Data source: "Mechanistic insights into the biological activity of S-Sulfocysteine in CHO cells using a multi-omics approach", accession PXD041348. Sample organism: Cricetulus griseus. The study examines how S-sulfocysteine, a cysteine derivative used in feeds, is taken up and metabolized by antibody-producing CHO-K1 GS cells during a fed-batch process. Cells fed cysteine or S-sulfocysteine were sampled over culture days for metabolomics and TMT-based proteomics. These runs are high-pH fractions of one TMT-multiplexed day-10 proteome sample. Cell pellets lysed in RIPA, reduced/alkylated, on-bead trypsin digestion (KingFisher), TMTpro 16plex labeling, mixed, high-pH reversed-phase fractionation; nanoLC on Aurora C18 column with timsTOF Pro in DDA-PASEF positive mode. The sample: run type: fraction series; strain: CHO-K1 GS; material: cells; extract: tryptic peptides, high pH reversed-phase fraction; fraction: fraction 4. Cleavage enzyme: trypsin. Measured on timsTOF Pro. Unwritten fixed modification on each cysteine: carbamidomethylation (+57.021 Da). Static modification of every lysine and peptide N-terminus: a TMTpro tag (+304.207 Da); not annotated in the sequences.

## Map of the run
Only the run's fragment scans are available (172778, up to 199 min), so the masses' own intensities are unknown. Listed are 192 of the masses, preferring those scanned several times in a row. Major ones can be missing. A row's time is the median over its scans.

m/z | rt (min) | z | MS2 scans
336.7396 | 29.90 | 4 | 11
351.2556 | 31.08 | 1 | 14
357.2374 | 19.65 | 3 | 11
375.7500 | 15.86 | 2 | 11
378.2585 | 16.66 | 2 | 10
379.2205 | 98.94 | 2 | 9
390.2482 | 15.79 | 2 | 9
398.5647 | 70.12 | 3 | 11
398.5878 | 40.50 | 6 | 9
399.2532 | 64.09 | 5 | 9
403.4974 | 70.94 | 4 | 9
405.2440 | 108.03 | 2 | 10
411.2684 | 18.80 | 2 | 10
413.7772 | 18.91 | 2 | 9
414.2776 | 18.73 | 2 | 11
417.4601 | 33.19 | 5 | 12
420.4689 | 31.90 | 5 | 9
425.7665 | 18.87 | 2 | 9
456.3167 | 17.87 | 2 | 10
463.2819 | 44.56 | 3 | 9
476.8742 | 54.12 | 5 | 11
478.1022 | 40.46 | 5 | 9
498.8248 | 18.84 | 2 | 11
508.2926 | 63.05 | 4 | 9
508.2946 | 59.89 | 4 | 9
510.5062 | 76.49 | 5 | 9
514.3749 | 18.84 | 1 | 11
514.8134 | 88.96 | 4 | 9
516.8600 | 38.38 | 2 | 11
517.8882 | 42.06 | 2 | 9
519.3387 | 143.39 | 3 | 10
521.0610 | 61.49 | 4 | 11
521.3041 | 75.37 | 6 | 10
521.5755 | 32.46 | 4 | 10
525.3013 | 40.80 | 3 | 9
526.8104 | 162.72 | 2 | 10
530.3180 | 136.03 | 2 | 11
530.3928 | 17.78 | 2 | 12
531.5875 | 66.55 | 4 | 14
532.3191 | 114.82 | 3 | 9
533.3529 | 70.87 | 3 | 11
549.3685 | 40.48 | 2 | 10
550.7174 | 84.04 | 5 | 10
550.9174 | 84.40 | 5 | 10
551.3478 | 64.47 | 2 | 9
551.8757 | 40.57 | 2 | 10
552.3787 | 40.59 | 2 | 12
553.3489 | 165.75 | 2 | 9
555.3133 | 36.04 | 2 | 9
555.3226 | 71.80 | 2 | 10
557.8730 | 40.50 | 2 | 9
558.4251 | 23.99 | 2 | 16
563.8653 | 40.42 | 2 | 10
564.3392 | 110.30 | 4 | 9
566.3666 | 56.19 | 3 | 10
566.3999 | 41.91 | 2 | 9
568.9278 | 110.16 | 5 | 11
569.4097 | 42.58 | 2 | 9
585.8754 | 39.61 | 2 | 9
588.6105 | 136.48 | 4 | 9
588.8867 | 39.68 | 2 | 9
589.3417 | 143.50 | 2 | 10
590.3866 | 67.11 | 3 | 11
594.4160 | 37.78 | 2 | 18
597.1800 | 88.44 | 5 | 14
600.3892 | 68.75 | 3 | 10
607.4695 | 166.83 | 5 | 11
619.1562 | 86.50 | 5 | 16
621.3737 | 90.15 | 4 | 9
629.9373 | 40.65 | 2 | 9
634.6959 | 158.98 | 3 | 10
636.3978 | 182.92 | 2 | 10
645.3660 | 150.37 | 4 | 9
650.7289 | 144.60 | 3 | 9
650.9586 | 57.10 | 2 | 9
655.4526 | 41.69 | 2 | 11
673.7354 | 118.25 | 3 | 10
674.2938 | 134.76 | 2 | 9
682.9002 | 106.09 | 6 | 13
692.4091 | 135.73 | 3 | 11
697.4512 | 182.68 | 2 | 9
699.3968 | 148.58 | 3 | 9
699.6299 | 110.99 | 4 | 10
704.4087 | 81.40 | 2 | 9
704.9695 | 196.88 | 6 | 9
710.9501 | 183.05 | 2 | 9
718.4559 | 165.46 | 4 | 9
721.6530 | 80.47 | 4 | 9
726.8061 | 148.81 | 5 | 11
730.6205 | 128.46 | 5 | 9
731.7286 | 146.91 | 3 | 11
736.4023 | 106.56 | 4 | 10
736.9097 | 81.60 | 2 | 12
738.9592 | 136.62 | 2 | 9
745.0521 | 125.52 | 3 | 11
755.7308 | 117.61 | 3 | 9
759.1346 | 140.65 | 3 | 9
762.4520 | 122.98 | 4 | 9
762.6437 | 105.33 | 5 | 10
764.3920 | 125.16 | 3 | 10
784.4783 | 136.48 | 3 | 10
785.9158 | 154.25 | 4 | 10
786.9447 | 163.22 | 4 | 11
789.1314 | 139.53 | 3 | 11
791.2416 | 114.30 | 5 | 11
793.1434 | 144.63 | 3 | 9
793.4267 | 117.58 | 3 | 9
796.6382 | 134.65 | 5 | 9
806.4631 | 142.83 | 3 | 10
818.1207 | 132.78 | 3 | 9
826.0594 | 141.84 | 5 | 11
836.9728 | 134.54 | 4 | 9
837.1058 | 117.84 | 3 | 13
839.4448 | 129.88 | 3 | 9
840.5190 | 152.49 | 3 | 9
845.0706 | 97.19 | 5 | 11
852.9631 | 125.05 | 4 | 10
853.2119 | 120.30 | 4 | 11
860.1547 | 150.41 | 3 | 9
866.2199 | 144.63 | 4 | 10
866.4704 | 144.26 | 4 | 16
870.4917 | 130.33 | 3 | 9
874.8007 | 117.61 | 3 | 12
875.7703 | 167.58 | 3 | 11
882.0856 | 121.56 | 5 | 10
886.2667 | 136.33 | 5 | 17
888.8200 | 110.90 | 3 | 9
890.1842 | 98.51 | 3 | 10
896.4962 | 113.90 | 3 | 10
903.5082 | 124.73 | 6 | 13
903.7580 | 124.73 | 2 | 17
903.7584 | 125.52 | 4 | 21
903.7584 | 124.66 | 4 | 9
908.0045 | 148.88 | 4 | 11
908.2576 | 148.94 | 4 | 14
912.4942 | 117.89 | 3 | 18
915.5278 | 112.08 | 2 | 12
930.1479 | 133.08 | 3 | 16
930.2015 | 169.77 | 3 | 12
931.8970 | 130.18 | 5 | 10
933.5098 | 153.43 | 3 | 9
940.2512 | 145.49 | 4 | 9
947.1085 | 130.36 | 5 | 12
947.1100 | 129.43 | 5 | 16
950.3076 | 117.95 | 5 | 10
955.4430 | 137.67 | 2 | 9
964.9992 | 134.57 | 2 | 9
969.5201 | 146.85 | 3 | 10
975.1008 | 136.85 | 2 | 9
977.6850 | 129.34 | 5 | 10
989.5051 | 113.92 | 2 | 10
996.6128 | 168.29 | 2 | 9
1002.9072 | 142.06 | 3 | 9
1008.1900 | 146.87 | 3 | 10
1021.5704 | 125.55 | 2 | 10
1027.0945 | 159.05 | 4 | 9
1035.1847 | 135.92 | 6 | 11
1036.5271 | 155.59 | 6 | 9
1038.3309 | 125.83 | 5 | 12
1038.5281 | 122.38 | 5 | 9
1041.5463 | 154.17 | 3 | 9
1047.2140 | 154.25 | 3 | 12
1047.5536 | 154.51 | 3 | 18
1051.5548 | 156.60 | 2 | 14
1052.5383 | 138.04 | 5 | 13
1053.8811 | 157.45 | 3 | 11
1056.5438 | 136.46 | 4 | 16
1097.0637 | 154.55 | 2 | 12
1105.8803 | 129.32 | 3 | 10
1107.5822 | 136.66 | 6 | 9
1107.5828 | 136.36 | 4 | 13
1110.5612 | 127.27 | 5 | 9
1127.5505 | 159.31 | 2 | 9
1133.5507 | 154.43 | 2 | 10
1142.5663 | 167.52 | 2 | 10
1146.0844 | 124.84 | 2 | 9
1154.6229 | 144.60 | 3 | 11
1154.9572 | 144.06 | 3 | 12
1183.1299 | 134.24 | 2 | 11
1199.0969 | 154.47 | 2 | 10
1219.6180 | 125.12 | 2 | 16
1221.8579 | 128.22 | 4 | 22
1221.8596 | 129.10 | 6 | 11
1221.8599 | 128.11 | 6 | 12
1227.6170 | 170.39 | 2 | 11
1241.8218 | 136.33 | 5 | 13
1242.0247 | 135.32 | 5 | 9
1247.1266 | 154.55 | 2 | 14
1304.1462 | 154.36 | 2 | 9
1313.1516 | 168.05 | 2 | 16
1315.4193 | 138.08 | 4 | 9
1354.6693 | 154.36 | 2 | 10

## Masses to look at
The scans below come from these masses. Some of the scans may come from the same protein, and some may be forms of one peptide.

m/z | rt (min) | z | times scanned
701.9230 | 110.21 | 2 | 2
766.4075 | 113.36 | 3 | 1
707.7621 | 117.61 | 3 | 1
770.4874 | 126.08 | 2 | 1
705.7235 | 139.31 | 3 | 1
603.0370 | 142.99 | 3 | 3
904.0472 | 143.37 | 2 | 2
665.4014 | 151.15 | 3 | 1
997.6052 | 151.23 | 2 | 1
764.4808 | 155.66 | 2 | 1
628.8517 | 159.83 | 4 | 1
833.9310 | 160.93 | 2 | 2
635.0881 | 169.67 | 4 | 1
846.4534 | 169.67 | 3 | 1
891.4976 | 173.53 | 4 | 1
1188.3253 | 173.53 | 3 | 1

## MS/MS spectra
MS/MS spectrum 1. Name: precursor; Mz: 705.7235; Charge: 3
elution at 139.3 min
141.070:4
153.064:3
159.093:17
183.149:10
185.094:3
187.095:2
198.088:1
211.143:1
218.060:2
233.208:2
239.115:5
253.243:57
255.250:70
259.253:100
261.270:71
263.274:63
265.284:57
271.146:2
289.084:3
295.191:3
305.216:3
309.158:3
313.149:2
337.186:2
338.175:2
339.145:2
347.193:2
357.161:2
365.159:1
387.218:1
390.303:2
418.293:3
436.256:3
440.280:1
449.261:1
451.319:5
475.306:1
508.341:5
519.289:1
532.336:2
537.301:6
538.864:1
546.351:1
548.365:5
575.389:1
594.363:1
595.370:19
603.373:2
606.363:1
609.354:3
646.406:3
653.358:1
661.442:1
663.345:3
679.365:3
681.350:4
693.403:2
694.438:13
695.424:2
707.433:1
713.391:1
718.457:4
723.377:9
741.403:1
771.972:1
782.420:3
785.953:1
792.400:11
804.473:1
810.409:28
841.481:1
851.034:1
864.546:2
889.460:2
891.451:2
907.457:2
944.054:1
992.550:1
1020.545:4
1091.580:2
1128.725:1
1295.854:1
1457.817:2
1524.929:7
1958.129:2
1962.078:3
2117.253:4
Candidates:
1. MTWSPLACGIVSGK: 0.99
From: Voltage-gated potassium channel subunit beta-2 (Kcnab2, A0A9J7JEV2)
Peaks accounted for:
* 159.093 = immonium W
* 436.256 = b1
* 451.319 = y1
* 508.341 = y2
* 519.289 = b2-H2O
* 537.301 = b2
* 595.370 = y3
* 694.438 = y4
* 723.377 = b3
* 782.420 = a4
* 792.400 = b4-H2O
* 810.409 = b4
* 864.546 = y6
* 889.460 = b5-H2O
* 907.457 = b5
* 992.550 = a6
* 1020.545 = b6
* 1091.580 = b7

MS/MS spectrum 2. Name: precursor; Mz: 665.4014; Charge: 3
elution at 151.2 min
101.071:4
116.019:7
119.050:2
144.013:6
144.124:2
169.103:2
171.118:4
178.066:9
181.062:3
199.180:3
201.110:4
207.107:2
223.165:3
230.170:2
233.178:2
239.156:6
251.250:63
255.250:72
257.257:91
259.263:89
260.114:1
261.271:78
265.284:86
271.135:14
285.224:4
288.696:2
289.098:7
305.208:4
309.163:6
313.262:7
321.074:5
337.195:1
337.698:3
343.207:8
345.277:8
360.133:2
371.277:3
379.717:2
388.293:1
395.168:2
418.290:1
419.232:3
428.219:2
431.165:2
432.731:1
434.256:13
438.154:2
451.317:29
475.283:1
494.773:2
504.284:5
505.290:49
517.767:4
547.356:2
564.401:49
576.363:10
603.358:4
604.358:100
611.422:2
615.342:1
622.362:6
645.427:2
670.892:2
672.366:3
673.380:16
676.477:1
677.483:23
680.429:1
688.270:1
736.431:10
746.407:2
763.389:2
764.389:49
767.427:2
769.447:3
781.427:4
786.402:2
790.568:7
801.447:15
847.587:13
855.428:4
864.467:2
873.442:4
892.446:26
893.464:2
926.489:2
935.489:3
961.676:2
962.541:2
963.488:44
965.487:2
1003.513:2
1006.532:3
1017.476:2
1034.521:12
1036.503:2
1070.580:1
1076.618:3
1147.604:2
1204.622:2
Candidates:
1. EAVCQAALGLILK: 0.99
From: Methylcrotonoyl-CoA carboxylase subunit alpha, mitochondrial (Mccc1, A0A9J7F194)
Peaks accounted for:
* 101.071 = immonium Q
* 360.133 = int(CQA)
* 431.165 = int(CQAA)
* 434.256 = b1
* 451.317 = y1
* 505.290 = b2
* 564.401 = y2
* 576.363 = a3
* 604.358 = b3
* 677.483 = y3
* 764.389 = b4
* 790.568 = y4
* 847.587 = y5
* 892.446 = b5
* 935.489 = a6
* 963.488 = b6
* 1006.532 = a7
* 1034.521 = b7
* 1147.604 = b8
* 1204.622 = b9

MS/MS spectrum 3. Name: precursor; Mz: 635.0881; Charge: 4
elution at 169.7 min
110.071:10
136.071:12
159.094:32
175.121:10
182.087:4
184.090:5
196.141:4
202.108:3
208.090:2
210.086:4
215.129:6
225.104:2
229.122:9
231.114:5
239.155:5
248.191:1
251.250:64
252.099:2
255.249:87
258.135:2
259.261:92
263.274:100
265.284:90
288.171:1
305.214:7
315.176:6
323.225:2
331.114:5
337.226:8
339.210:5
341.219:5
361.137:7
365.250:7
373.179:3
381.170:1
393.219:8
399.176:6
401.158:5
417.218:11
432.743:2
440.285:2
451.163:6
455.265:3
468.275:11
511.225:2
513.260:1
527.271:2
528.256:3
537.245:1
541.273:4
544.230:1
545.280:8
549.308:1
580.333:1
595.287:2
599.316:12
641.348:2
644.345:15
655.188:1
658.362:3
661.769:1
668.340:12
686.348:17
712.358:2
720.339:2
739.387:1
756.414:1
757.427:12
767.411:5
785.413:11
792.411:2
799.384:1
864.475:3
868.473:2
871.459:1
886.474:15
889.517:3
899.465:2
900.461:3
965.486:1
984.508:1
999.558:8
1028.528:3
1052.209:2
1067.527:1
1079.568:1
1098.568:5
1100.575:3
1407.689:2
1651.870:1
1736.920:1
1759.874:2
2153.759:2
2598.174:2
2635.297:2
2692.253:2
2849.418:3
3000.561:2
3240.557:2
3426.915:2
Candidates:
1. YMSVNQAAQQLLEIVQNQR: 0.99
From: diphthine methyl ester synthase (LOC100755934, A0A9J7J6E4)
Peaks accounted for:
* 175.121 = y1
* 305.214 = whole tag
* 417.218 = y3
* 440.285 = a1
* 468.275 = b1
* 528.256 = y4-NH3
* 545.280 = y4
* 599.316 = b2
* 644.345 = y5
* 658.362 = a3
* 668.340 = b3-H2O
* 686.348 = b3
* 757.427 = y6
* 767.411 = b4-H2O
* 785.413 = b4
* 868.473 = y7-H2O
* 871.459 = a5
* 886.474 = y7
* 899.465 = b5
* 999.558 = y8
* 1098.568 = b7
* 1407.689 = b10-H2O
* 1651.870 = b12

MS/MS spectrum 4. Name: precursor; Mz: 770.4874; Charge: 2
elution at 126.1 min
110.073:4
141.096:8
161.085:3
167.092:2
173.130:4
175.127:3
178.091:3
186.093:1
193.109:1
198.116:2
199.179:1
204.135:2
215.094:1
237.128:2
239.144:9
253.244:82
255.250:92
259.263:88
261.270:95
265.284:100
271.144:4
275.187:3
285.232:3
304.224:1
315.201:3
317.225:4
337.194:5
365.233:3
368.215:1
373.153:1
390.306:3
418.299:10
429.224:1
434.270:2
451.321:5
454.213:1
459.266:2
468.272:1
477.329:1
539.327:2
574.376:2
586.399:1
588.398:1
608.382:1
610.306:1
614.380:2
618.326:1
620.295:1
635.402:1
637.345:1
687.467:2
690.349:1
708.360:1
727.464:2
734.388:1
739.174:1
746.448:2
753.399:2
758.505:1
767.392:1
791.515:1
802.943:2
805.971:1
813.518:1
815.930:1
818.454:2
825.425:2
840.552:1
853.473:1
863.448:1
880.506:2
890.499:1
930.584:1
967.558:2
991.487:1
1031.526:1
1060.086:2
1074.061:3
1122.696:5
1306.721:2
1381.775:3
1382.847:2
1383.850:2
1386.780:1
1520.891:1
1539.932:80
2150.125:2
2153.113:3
Candidates:
1. LPANLLYK: 0.90
From: Integrator complex subunit 10 (H671_1g2262, A0A061IQG6)
Peaks accounted for:
* 390.306 = a1
* 418.299 = b1
* 451.321 = y1
* 586.399 = b3
* 614.380 = y2
* 727.464 = y3
* 813.518 = b5
* 840.552 = y4
* 1122.696 = y7

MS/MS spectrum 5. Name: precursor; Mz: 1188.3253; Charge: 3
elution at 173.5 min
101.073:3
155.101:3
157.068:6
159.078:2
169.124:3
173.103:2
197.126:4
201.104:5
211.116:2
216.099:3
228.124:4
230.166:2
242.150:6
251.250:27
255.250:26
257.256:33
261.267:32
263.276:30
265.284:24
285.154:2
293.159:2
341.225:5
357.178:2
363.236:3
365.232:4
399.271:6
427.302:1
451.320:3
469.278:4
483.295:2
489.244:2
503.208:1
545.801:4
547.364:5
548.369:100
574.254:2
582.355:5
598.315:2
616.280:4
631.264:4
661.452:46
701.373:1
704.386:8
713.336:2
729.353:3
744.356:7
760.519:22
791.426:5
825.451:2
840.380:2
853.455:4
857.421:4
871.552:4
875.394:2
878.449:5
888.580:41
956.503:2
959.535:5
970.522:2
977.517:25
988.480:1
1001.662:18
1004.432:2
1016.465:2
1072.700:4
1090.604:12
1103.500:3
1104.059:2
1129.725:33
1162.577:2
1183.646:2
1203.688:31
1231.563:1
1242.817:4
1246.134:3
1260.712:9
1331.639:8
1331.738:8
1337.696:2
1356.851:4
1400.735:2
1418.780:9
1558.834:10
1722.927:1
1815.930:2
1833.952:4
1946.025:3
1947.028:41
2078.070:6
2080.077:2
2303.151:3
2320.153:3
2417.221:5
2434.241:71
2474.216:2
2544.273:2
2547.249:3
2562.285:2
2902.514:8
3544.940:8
Candidates:
1. NEGVSSVLLGASSAEQLMENIGAIQVLPK: 0.99
From: Voltage-gated potassium channel subunit beta-2 (Kcnab2, A0A9J7JEV2)
Peaks accounted for:
* 216.099 = int(GAS)
* 242.150 = int(QL)
* 285.154 = int(NIG)
* 357.178 = int(ENI)
* 451.320 = y1
* 548.369 = y2
* 661.452 = y3
* 704.386 = b4
* 760.519 = y4
* 791.426 = b5
* 871.552 = y5-NH3
* 878.449 = b6
* 888.580 = y5
* 977.517 = b7
* 1001.662 = y6
* 1072.700 = y7
* 1090.604 = b8
* 1129.725 = y8
* 1203.688 = b9
* 1242.817 = y9
* 1260.712 = b10
* 1331.738 = b11
* 1356.851 = y10
* 1418.780 = b12
* 1558.834 = b14-H2O
* 1815.930 = b16-H2O
* 1833.952 = b16
* 1947.028 = b17
* 2078.070 = b18
* 2303.151 = b20-H2O
* 2417.221 = b21-NH3
* 2434.241 = b21
* 2474.216 = b22-NH3
* 2544.273 = b23-H2O
* 2562.285 = b23
* 2902.514 = b26

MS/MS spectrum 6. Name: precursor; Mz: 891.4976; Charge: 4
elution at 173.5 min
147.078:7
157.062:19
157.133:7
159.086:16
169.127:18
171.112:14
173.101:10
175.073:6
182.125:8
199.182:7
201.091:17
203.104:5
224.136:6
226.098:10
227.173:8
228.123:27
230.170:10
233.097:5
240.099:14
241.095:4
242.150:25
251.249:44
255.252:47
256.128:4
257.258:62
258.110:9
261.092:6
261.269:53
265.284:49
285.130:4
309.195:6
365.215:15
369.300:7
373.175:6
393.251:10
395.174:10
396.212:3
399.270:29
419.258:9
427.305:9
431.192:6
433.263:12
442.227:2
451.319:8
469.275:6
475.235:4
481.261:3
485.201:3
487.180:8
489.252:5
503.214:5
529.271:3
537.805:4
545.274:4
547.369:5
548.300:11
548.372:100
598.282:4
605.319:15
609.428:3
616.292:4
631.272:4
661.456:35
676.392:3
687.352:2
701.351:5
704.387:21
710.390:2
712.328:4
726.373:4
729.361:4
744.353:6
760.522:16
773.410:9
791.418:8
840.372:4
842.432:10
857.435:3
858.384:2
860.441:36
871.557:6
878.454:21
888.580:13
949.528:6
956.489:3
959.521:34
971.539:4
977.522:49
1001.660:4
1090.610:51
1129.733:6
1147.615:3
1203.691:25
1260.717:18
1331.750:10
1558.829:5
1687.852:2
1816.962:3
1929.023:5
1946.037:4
Same neutral mass as scan 5, in a different charge state and at about the same time. Recurring here: scan 5's b11, y1, y2, y3, y4, y5, y6 and y8.
Candidates:
1. NEGVSSVLLGASSAEQLMENIGAIQVLPK: 0.99
From: Voltage-gated potassium channel subunit beta-2 (Kcnab2, A0A9J7JEV2)
Peaks accounted for:
* 147.078 = int(SS-CO)
* 157.062 = int(SS-H2O)
* 171.112 = int(LG)
* 175.073 = int(SS)
* 199.182 = int(LL-CO)
* 227.173 = int(LL)
* 233.097 = int(ME-CO)
* 240.099 = int(EQ-H2O)
* 242.150 = int(QL)
* 258.110 = int(EQ)
* 261.092 = int(ME)
* 419.258 = b1
* 442.227 = int(AEQL)
* 451.319 = y1
* 548.300 = b2
* 548.372 = y2
* 605.319 = b3
* 661.456 = y3
* 676.392 = a4
* 687.352 = b4-NH3
* 704.387 = b4
* 760.522 = y4
* 773.410 = b5-H2O
* 791.418 = b5
* 860.441 = b6-H2O
* 871.557 = y5-NH3
* 878.454 = b6
* 888.580 = y5
* 949.528 = a7
* 959.521 = b7-H2O
* 977.522 = b7
* 1001.660 = y6
* 1090.610 = b8
* 1129.733 = y8
* 1203.691 = b9
* 1260.717 = b10
* 1331.750 = b11
* 1558.829 = b14-H2O
* 1687.852 = b15-H2O
* 1929.023 = b17-H2O

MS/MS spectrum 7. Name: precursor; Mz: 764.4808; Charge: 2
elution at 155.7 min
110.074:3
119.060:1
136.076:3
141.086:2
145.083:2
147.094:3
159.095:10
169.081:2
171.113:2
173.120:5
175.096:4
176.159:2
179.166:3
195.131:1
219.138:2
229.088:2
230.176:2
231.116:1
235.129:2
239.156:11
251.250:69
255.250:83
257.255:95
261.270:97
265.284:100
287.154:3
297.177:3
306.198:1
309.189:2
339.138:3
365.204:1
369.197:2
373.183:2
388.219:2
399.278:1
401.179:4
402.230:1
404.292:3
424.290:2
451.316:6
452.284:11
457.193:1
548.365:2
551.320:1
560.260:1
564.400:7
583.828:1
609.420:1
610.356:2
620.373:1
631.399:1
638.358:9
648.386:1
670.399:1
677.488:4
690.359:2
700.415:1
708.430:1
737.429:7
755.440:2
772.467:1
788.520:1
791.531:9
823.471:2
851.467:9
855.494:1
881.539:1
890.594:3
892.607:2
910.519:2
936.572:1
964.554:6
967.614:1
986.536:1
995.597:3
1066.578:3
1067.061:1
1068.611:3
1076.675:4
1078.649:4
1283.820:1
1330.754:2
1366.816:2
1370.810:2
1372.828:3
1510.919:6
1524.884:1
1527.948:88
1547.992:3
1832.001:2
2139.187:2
Candidates:
1. FWVNILK: 0.90
From: Plexin-B2 (Plxnb2, A0A8C2MRK5)
Peaks accounted for:
* 424.290 = a1
* 451.316 = y1
* 452.284 = b1
* 564.400 = y2
* 610.356 = a2
* 638.358 = b2
* 677.488 = y3
* 737.429 = b3
* 791.531 = y4
* 823.471 = a4
* 851.467 = b4
* 890.594 = y5
* 964.554 = b5
* 1076.675 = y6
* 1527.948 = precursor

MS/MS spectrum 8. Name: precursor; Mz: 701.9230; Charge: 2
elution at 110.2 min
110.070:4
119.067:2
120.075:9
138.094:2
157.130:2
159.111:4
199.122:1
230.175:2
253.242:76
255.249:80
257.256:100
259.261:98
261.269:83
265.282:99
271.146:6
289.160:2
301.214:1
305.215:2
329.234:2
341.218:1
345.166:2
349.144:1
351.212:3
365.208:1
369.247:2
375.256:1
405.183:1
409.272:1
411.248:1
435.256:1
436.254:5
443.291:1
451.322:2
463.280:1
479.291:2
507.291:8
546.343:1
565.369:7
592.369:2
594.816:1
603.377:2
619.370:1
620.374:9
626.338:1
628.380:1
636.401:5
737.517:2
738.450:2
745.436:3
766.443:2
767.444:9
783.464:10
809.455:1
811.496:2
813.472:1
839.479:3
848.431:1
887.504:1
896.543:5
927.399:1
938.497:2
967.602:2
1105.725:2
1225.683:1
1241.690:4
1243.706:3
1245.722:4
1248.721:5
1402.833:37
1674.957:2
Candidates:
1. MALFAGGK: 0.90
From: Transmembrane emp24 domain-containing protein 4 (Tmed4, G3HMB2)
Peaks accounted for:
* 305.215 = whole tag
* 436.254 = b1
* 451.322 = y1
* 479.291 = a2
* 507.291 = b2
* 565.369 = y3
* 619.370 = y4-NH3
* 620.374 = b3
* 636.401 = y4
* 766.443 = y5-NH3
* 767.444 = b4
* 783.464 = y5
* 896.543 = y6
* 967.602 = y7
* 1402.833 = precursor

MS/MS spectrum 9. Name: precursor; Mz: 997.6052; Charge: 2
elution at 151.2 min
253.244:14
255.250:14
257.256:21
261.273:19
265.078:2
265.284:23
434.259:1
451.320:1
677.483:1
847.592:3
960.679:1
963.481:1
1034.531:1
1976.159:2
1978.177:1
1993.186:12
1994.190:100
Same neutral mass as scan 2, in a different charge state and at about the same time. Shared peaks include that scan's b1, b6, b7, y1, y3 and y5.
Candidates:
1. EAVCQAALGLILK: 0.90
From: Methylcrotonoyl-CoA carboxylase subunit alpha, mitochondrial (Mccc1, A0A9J7F194)
Peaks accounted for:
* 434.259 = b1
* 451.320 = y1
* 677.483 = y3
* 847.592 = y5
* 960.679 = y6
* 963.481 = b6
* 1034.531 = b7
* 1994.190 = precursor

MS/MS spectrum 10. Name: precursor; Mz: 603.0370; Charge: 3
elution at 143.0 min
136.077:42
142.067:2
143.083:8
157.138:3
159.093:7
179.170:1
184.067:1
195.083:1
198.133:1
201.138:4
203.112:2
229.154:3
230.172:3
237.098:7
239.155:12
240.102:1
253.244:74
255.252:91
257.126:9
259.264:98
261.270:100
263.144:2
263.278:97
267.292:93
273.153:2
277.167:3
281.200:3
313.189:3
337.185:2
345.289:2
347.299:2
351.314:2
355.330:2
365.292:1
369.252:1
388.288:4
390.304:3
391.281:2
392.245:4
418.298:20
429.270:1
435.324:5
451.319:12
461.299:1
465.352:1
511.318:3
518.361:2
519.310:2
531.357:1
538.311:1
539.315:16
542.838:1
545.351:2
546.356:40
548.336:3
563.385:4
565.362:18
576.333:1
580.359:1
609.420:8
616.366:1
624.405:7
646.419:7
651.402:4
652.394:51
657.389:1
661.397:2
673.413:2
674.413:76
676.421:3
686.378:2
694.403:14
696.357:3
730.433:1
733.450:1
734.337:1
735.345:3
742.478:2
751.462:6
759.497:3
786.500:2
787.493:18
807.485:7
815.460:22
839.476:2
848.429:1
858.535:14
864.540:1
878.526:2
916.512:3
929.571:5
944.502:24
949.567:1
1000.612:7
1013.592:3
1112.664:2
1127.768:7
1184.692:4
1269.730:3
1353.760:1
Candidates:
1. LQQIAAALENK: 0.99
From: Plexin-B2 (Plxnb2, A0A8C2MRK5)
Peaks accounted for:
* 313.189 = int(QIA)
* 390.304 = a1
* 418.298 = b1
* 451.319 = y1
* 518.361 = a2
* 546.356 = b2
* 548.336 = y2-NH3
* 565.362 = y2
* 646.419 = a3
* 657.389 = b3-NH3
* 674.413 = b3
* 694.403 = y3
* 787.493 = b4
* 807.485 = y4
* 858.535 = b5
* 878.526 = y5
* 929.571 = b6
* 949.567 = y6
* 1000.612 = b7
Further peaks fit a co-eluting peptide: SFLYEIVSNK/3 at m/z 603.35, with b2 539.315, b3 652.394, y4 751.462, b4 815.460, y5 864.540, b5 944.502, y8 1269.730

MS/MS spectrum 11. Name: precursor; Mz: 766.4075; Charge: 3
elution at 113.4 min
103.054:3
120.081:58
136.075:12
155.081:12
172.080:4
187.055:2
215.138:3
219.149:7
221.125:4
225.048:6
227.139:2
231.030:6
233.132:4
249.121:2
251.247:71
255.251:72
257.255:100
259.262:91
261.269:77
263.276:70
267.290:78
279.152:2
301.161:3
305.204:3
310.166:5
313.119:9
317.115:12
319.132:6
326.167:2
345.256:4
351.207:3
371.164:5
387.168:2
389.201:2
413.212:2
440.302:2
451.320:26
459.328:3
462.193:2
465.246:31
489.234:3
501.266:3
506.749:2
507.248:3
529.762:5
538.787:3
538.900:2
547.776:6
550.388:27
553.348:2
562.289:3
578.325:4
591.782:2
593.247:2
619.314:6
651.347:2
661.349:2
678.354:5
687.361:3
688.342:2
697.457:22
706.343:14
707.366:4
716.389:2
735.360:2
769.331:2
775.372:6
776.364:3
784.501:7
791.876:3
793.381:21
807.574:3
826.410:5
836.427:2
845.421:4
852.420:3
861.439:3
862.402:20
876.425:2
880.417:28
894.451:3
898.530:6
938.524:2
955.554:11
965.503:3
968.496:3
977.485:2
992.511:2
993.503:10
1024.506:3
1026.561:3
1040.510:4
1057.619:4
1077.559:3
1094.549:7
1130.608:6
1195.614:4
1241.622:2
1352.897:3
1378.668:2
Candidates:
1. CPGSSSITFTGNSFVK: 0.99
From: Protocadherin Fat 1 isoform X1 (Fat1, A0A9J7F397)
Peaks accounted for:
* 120.081 = immonium F
* 389.201 = int(SSIT)
* 451.320 = y1
* 465.246 = b1
* 550.388 = y2
* 619.314 = b3
* 678.354 = a4
* 688.342 = b4-H2O
* 697.457 = y3
* 706.343 = b4
* 775.372 = b5-H2O
* 793.381 = b5
* 852.420 = a6
* 862.402 = b6-H2O
* 880.417 = b6
* 898.530 = y5
* 938.524 = y6-NH3
* 955.554 = y6
* 965.503 = a7
* 993.503 = b7
* 1094.549 = b8
* 1241.622 = b9

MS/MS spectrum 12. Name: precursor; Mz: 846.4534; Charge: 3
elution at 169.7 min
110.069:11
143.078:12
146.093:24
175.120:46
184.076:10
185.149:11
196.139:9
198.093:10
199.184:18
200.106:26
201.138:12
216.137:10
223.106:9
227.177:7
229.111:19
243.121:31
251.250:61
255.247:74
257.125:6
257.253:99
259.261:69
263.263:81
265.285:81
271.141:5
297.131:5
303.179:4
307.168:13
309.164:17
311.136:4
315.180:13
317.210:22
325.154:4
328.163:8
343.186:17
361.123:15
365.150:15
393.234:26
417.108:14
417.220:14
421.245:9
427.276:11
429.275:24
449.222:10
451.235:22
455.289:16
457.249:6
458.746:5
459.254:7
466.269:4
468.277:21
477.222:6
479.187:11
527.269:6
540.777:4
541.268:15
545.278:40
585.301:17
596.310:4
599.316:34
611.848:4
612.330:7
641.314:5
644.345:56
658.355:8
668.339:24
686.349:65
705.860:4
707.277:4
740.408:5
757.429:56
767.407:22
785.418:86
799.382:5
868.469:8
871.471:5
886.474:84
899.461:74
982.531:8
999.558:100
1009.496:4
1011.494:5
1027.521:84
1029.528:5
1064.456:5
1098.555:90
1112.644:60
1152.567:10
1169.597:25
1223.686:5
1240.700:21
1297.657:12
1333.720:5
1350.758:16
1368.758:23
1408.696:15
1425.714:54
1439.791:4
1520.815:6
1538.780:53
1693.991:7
Same neutral mass as scan 3, at another charge and at about the same time. The peaks in common include scan 3's b7, y1, y3, y4, y5, y6, y7 and y8.
Candidates:
1. YMSVNQAAQQLLEIVQNQR: 0.99
From: diphthine methyl ester synthase (LOC100755934, A0A9J7J6E4)
Peaks accounted for:
* 175.120 = y1
* 227.177 = int(LL)
* 257.125 = int(QQ)
* 271.141 = int(QAA)
* 303.179 = y2
* 328.163 = int(AQQ)
* 417.220 = y3
* 455.289 = int(LEIV)
* 468.277 = b1
* 527.269 = y4-H2O
* 545.278 = y4
* 599.316 = b2
* 611.848 = y10-H2O^2
* 644.345 = y5
* 658.355 = a3
* 668.339 = b3-H2O
* 686.349 = b3
* 740.408 = y6-NH3
* 757.429 = y6
* 767.407 = b4-H2O
* 785.418 = b4
* 868.469 = y7-H2O
* 871.471 = a5
* 886.474 = y7
* 899.461 = b5
* 982.531 = y8-NH3
* 999.558 = y8
* 1027.521 = b6
* 1098.555 = b7
* 1112.644 = y9
* 1152.567 = b8-NH3
* 1169.597 = b8
* 1223.686 = y10-NH3
* 1240.700 = y10
* 1297.657 = b9
* 1350.758 = y11-H2O
* 1368.758 = y11
* 1408.696 = b10-NH3
* 1425.714 = b10
* 1439.791 = y12
* 1538.780 = b11

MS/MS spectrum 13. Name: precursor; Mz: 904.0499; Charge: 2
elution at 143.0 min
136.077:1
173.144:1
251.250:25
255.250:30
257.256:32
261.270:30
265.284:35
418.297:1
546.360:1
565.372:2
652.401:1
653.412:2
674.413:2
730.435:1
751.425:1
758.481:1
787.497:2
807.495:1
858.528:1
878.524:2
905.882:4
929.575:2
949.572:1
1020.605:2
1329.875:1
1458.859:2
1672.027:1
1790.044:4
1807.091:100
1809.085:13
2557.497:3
The same neutral mass as scan 10, in a different charge state and at about the same time. Shared peaks include that scan's b3, b4, b5, b6, y2, y4, y5 and y6.
Candidates:
1. LQQIAAALENK: 0.90
From: Plexin-B2 (Plxnb2, A0A8C2MRK5)
Peaks accounted for:
* 418.297 = b1
* 546.360 = b2
* 565.372 = y2
* 674.413 = b3
* 787.497 = b4
* 807.495 = y4
* 858.528 = b5
* 878.524 = y5
* 929.575 = b6
* 949.572 = y6
* 1020.605 = y7
* 1807.091 = precursor

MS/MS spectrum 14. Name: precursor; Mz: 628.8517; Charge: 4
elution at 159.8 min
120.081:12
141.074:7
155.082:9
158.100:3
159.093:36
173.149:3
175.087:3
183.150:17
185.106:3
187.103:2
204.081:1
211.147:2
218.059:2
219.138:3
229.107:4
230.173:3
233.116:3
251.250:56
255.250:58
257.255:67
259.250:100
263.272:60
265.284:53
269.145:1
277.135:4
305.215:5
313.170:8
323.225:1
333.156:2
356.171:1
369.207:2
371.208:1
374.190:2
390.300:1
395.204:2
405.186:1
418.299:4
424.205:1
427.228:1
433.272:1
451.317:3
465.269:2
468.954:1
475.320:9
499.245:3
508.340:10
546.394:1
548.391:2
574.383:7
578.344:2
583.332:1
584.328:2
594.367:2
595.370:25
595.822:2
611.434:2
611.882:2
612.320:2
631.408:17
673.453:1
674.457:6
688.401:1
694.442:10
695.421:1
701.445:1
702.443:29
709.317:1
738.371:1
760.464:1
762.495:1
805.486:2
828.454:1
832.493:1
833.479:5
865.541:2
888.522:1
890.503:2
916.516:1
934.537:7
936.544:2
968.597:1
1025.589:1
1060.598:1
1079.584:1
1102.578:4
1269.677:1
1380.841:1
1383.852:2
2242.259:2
Relative to scan 1, the neutral mass is about 397.23 Da heavier. Recurring here: scan 1's y1, y2, y3 and y4. Moved by the same mass: that scan's b1 to 833.479 (b6 here), b2 to 934.537 (b7 here).
Candidates:
1. IGVGAMTWSPLACGIVSGK: 0.99
From: Voltage-gated potassium channel subunit beta-2 (Kcnab2, A0A9J7JEV2)
Peaks accounted for:
* 159.093 = immonium W
* 305.215 = whole tag
* 390.300 = a1
* 418.299 = b1
* 451.317 = y1
* 475.320 = b2
* 508.340 = y2
* 546.394 = a3
* 574.383 = b3
* 578.344 = y3-NH3
* 595.370 = y3
* 612.320 = int(PLACGI)
* 631.408 = b4
* 694.442 = y4
* 702.443 = b5
* 805.486 = a6
* 833.479 = b6
* 916.516 = b7-H2O
* 934.537 = b7

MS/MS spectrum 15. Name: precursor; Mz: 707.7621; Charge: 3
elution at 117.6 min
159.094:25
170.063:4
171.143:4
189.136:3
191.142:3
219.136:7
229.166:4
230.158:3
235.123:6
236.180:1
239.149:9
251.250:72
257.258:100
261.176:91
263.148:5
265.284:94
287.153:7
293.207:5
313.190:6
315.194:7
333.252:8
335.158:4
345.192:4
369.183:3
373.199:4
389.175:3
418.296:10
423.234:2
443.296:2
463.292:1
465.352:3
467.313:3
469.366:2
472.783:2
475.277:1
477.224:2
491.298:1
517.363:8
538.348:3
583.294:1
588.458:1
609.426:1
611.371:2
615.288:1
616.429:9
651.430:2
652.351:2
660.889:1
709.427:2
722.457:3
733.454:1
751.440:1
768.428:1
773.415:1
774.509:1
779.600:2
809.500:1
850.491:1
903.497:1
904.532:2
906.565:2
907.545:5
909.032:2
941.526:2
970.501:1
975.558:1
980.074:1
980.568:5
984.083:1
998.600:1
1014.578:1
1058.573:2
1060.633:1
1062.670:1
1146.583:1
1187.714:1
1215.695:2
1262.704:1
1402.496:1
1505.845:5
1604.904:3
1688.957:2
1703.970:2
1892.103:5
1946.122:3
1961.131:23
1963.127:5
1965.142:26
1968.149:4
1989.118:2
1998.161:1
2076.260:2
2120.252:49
Candidates:
1. LVVWAADRPSALSK: 0.90
From: Methylcrotonoyl-CoA carboxylase subunit alpha, mitochondrial (Mccc1, A0A9J7F194)
Peaks accounted for:
* 159.094 = immonium W
* 418.296 = b1
* 517.363 = b2
* 538.348 = y2
* 616.429 = b3
* 651.430 = y3
* 722.457 = y4
* 809.500 = y5
* 906.565 = y6
* 1062.670 = y7
* 1187.714 = a8
* 1215.695 = b8
* 1505.845 = y11
* 1604.904 = y12
* 1703.970 = y13

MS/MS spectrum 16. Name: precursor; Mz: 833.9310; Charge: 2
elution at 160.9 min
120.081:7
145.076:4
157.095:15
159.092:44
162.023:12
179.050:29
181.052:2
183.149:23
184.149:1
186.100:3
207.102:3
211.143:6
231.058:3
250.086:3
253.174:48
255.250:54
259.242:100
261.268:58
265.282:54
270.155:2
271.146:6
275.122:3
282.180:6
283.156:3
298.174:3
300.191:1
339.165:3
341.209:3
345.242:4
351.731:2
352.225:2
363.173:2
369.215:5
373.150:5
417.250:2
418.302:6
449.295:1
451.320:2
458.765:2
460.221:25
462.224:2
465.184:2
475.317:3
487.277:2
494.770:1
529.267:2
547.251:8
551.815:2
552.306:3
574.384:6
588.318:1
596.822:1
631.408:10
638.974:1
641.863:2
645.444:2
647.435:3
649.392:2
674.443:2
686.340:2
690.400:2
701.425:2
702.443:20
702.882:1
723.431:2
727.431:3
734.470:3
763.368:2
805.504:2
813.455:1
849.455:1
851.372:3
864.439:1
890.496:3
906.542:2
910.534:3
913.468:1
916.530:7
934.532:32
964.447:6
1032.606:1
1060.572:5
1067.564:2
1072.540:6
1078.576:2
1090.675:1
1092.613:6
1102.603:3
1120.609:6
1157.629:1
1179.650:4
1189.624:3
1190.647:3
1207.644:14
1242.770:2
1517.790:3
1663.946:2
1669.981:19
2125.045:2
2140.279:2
Compared with scan 14, this peptide measures about 845.53 Da lighter. The peaks in common include scan 14's b1, b2, b3, b4, b5 and b7.
Candidates:
1. IGVGAMTWSPLAC: 0.99
From: Voltage-gated potassium channel subunit beta-2 (Kcnab2, A0A9J7JEV2)
Peaks accounted for:
* 159.092 = immonium W
* 179.050 = y1
* 250.086 = y2
* 282.180 = int(PLA)
* 298.174 = int(SPL)
* 363.173 = y3
* 369.215 = int(SPLA)
* 418.302 = b1
* 460.221 = y4
* 475.317 = b2
* 547.251 = y5
* 574.384 = b3
* 631.408 = b4
* 702.443 = b5
* 906.542 = a7
* 916.530 = b7-H2O
* 934.532 = b7
* 1092.613 = a8
* 1102.603 = b8-H2O
* 1120.609 = b8
* 1179.650 = a9
* 1189.624 = b9-H2O
* 1207.644 = b9

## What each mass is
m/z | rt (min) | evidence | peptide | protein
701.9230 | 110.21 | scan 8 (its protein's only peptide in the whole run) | MALFAGGK | Tmed4 (rests on one peptide)
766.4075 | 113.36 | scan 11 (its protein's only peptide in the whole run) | CPGSSSITFTGNSFVK | Fat1 (rests on one peptide)
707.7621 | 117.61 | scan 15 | LVVWAADRPSALSK | Mccc1
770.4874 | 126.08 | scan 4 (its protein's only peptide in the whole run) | LPANLLYK | Integrator complex subunit 10 (A0A061IQG6) (rests on one peptide)
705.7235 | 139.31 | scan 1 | MTWSPLACGIVSGK | Kcnab2
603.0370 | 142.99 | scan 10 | LQQIAAALENK | Plxnb2
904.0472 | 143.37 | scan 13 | LQQIAAALENK | Plxnb2
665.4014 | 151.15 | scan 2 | EAVCQAALGLILK | Mccc1
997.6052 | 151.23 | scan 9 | EAVCQAALGLILK | Mccc1
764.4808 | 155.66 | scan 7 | FWVNILK | Plxnb2
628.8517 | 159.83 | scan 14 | IGVGAMTWSPLACGIVSGK | Kcnab2
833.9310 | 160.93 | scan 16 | IGVGAMTWSPLAC | Kcnab2
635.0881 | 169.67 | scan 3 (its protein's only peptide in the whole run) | YMSVNQAAQQLLEIVQNQR | diphthine methyl ester synthase (A0A9J7J6E4) (rests on one peptide)
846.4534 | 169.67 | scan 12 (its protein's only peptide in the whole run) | YMSVNQAAQQLLEIVQNQR | diphthine methyl ester synthase (A0A9J7J6E4) (rests on one peptide)
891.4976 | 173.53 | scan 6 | NEGVSSVLLGASSAEQLMENIGAIQVLPK | Kcnab2
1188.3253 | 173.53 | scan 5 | NEGVSSVLLGASSAEQLMENIGAIQVLPK | Kcnab2

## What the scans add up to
- Scans 1, 5, 6, 14 and 16: 4 peptides of Voltage-gated potassium channel subunit beta-2 (Kcnab2, A0A9J7JEV2). These scans cover residues 287-305 and 365-393 of its 418 residues.
- Scans 2, 9 and 15: 2 peptides of Methylcrotonoyl-CoA carboxylase subunit alpha, mitochondrial (Mccc1, A0A9J7F194). These scans cover residues 433-446 and 502-514 of its 717 residues.
- Scans 7, 10 and 13: 2 peptides of Plexin-B2 (Plxnb2, A0A8C2MRK5). These scans cover residues 1691-1697 and 1827-1837 of its 1841 residues.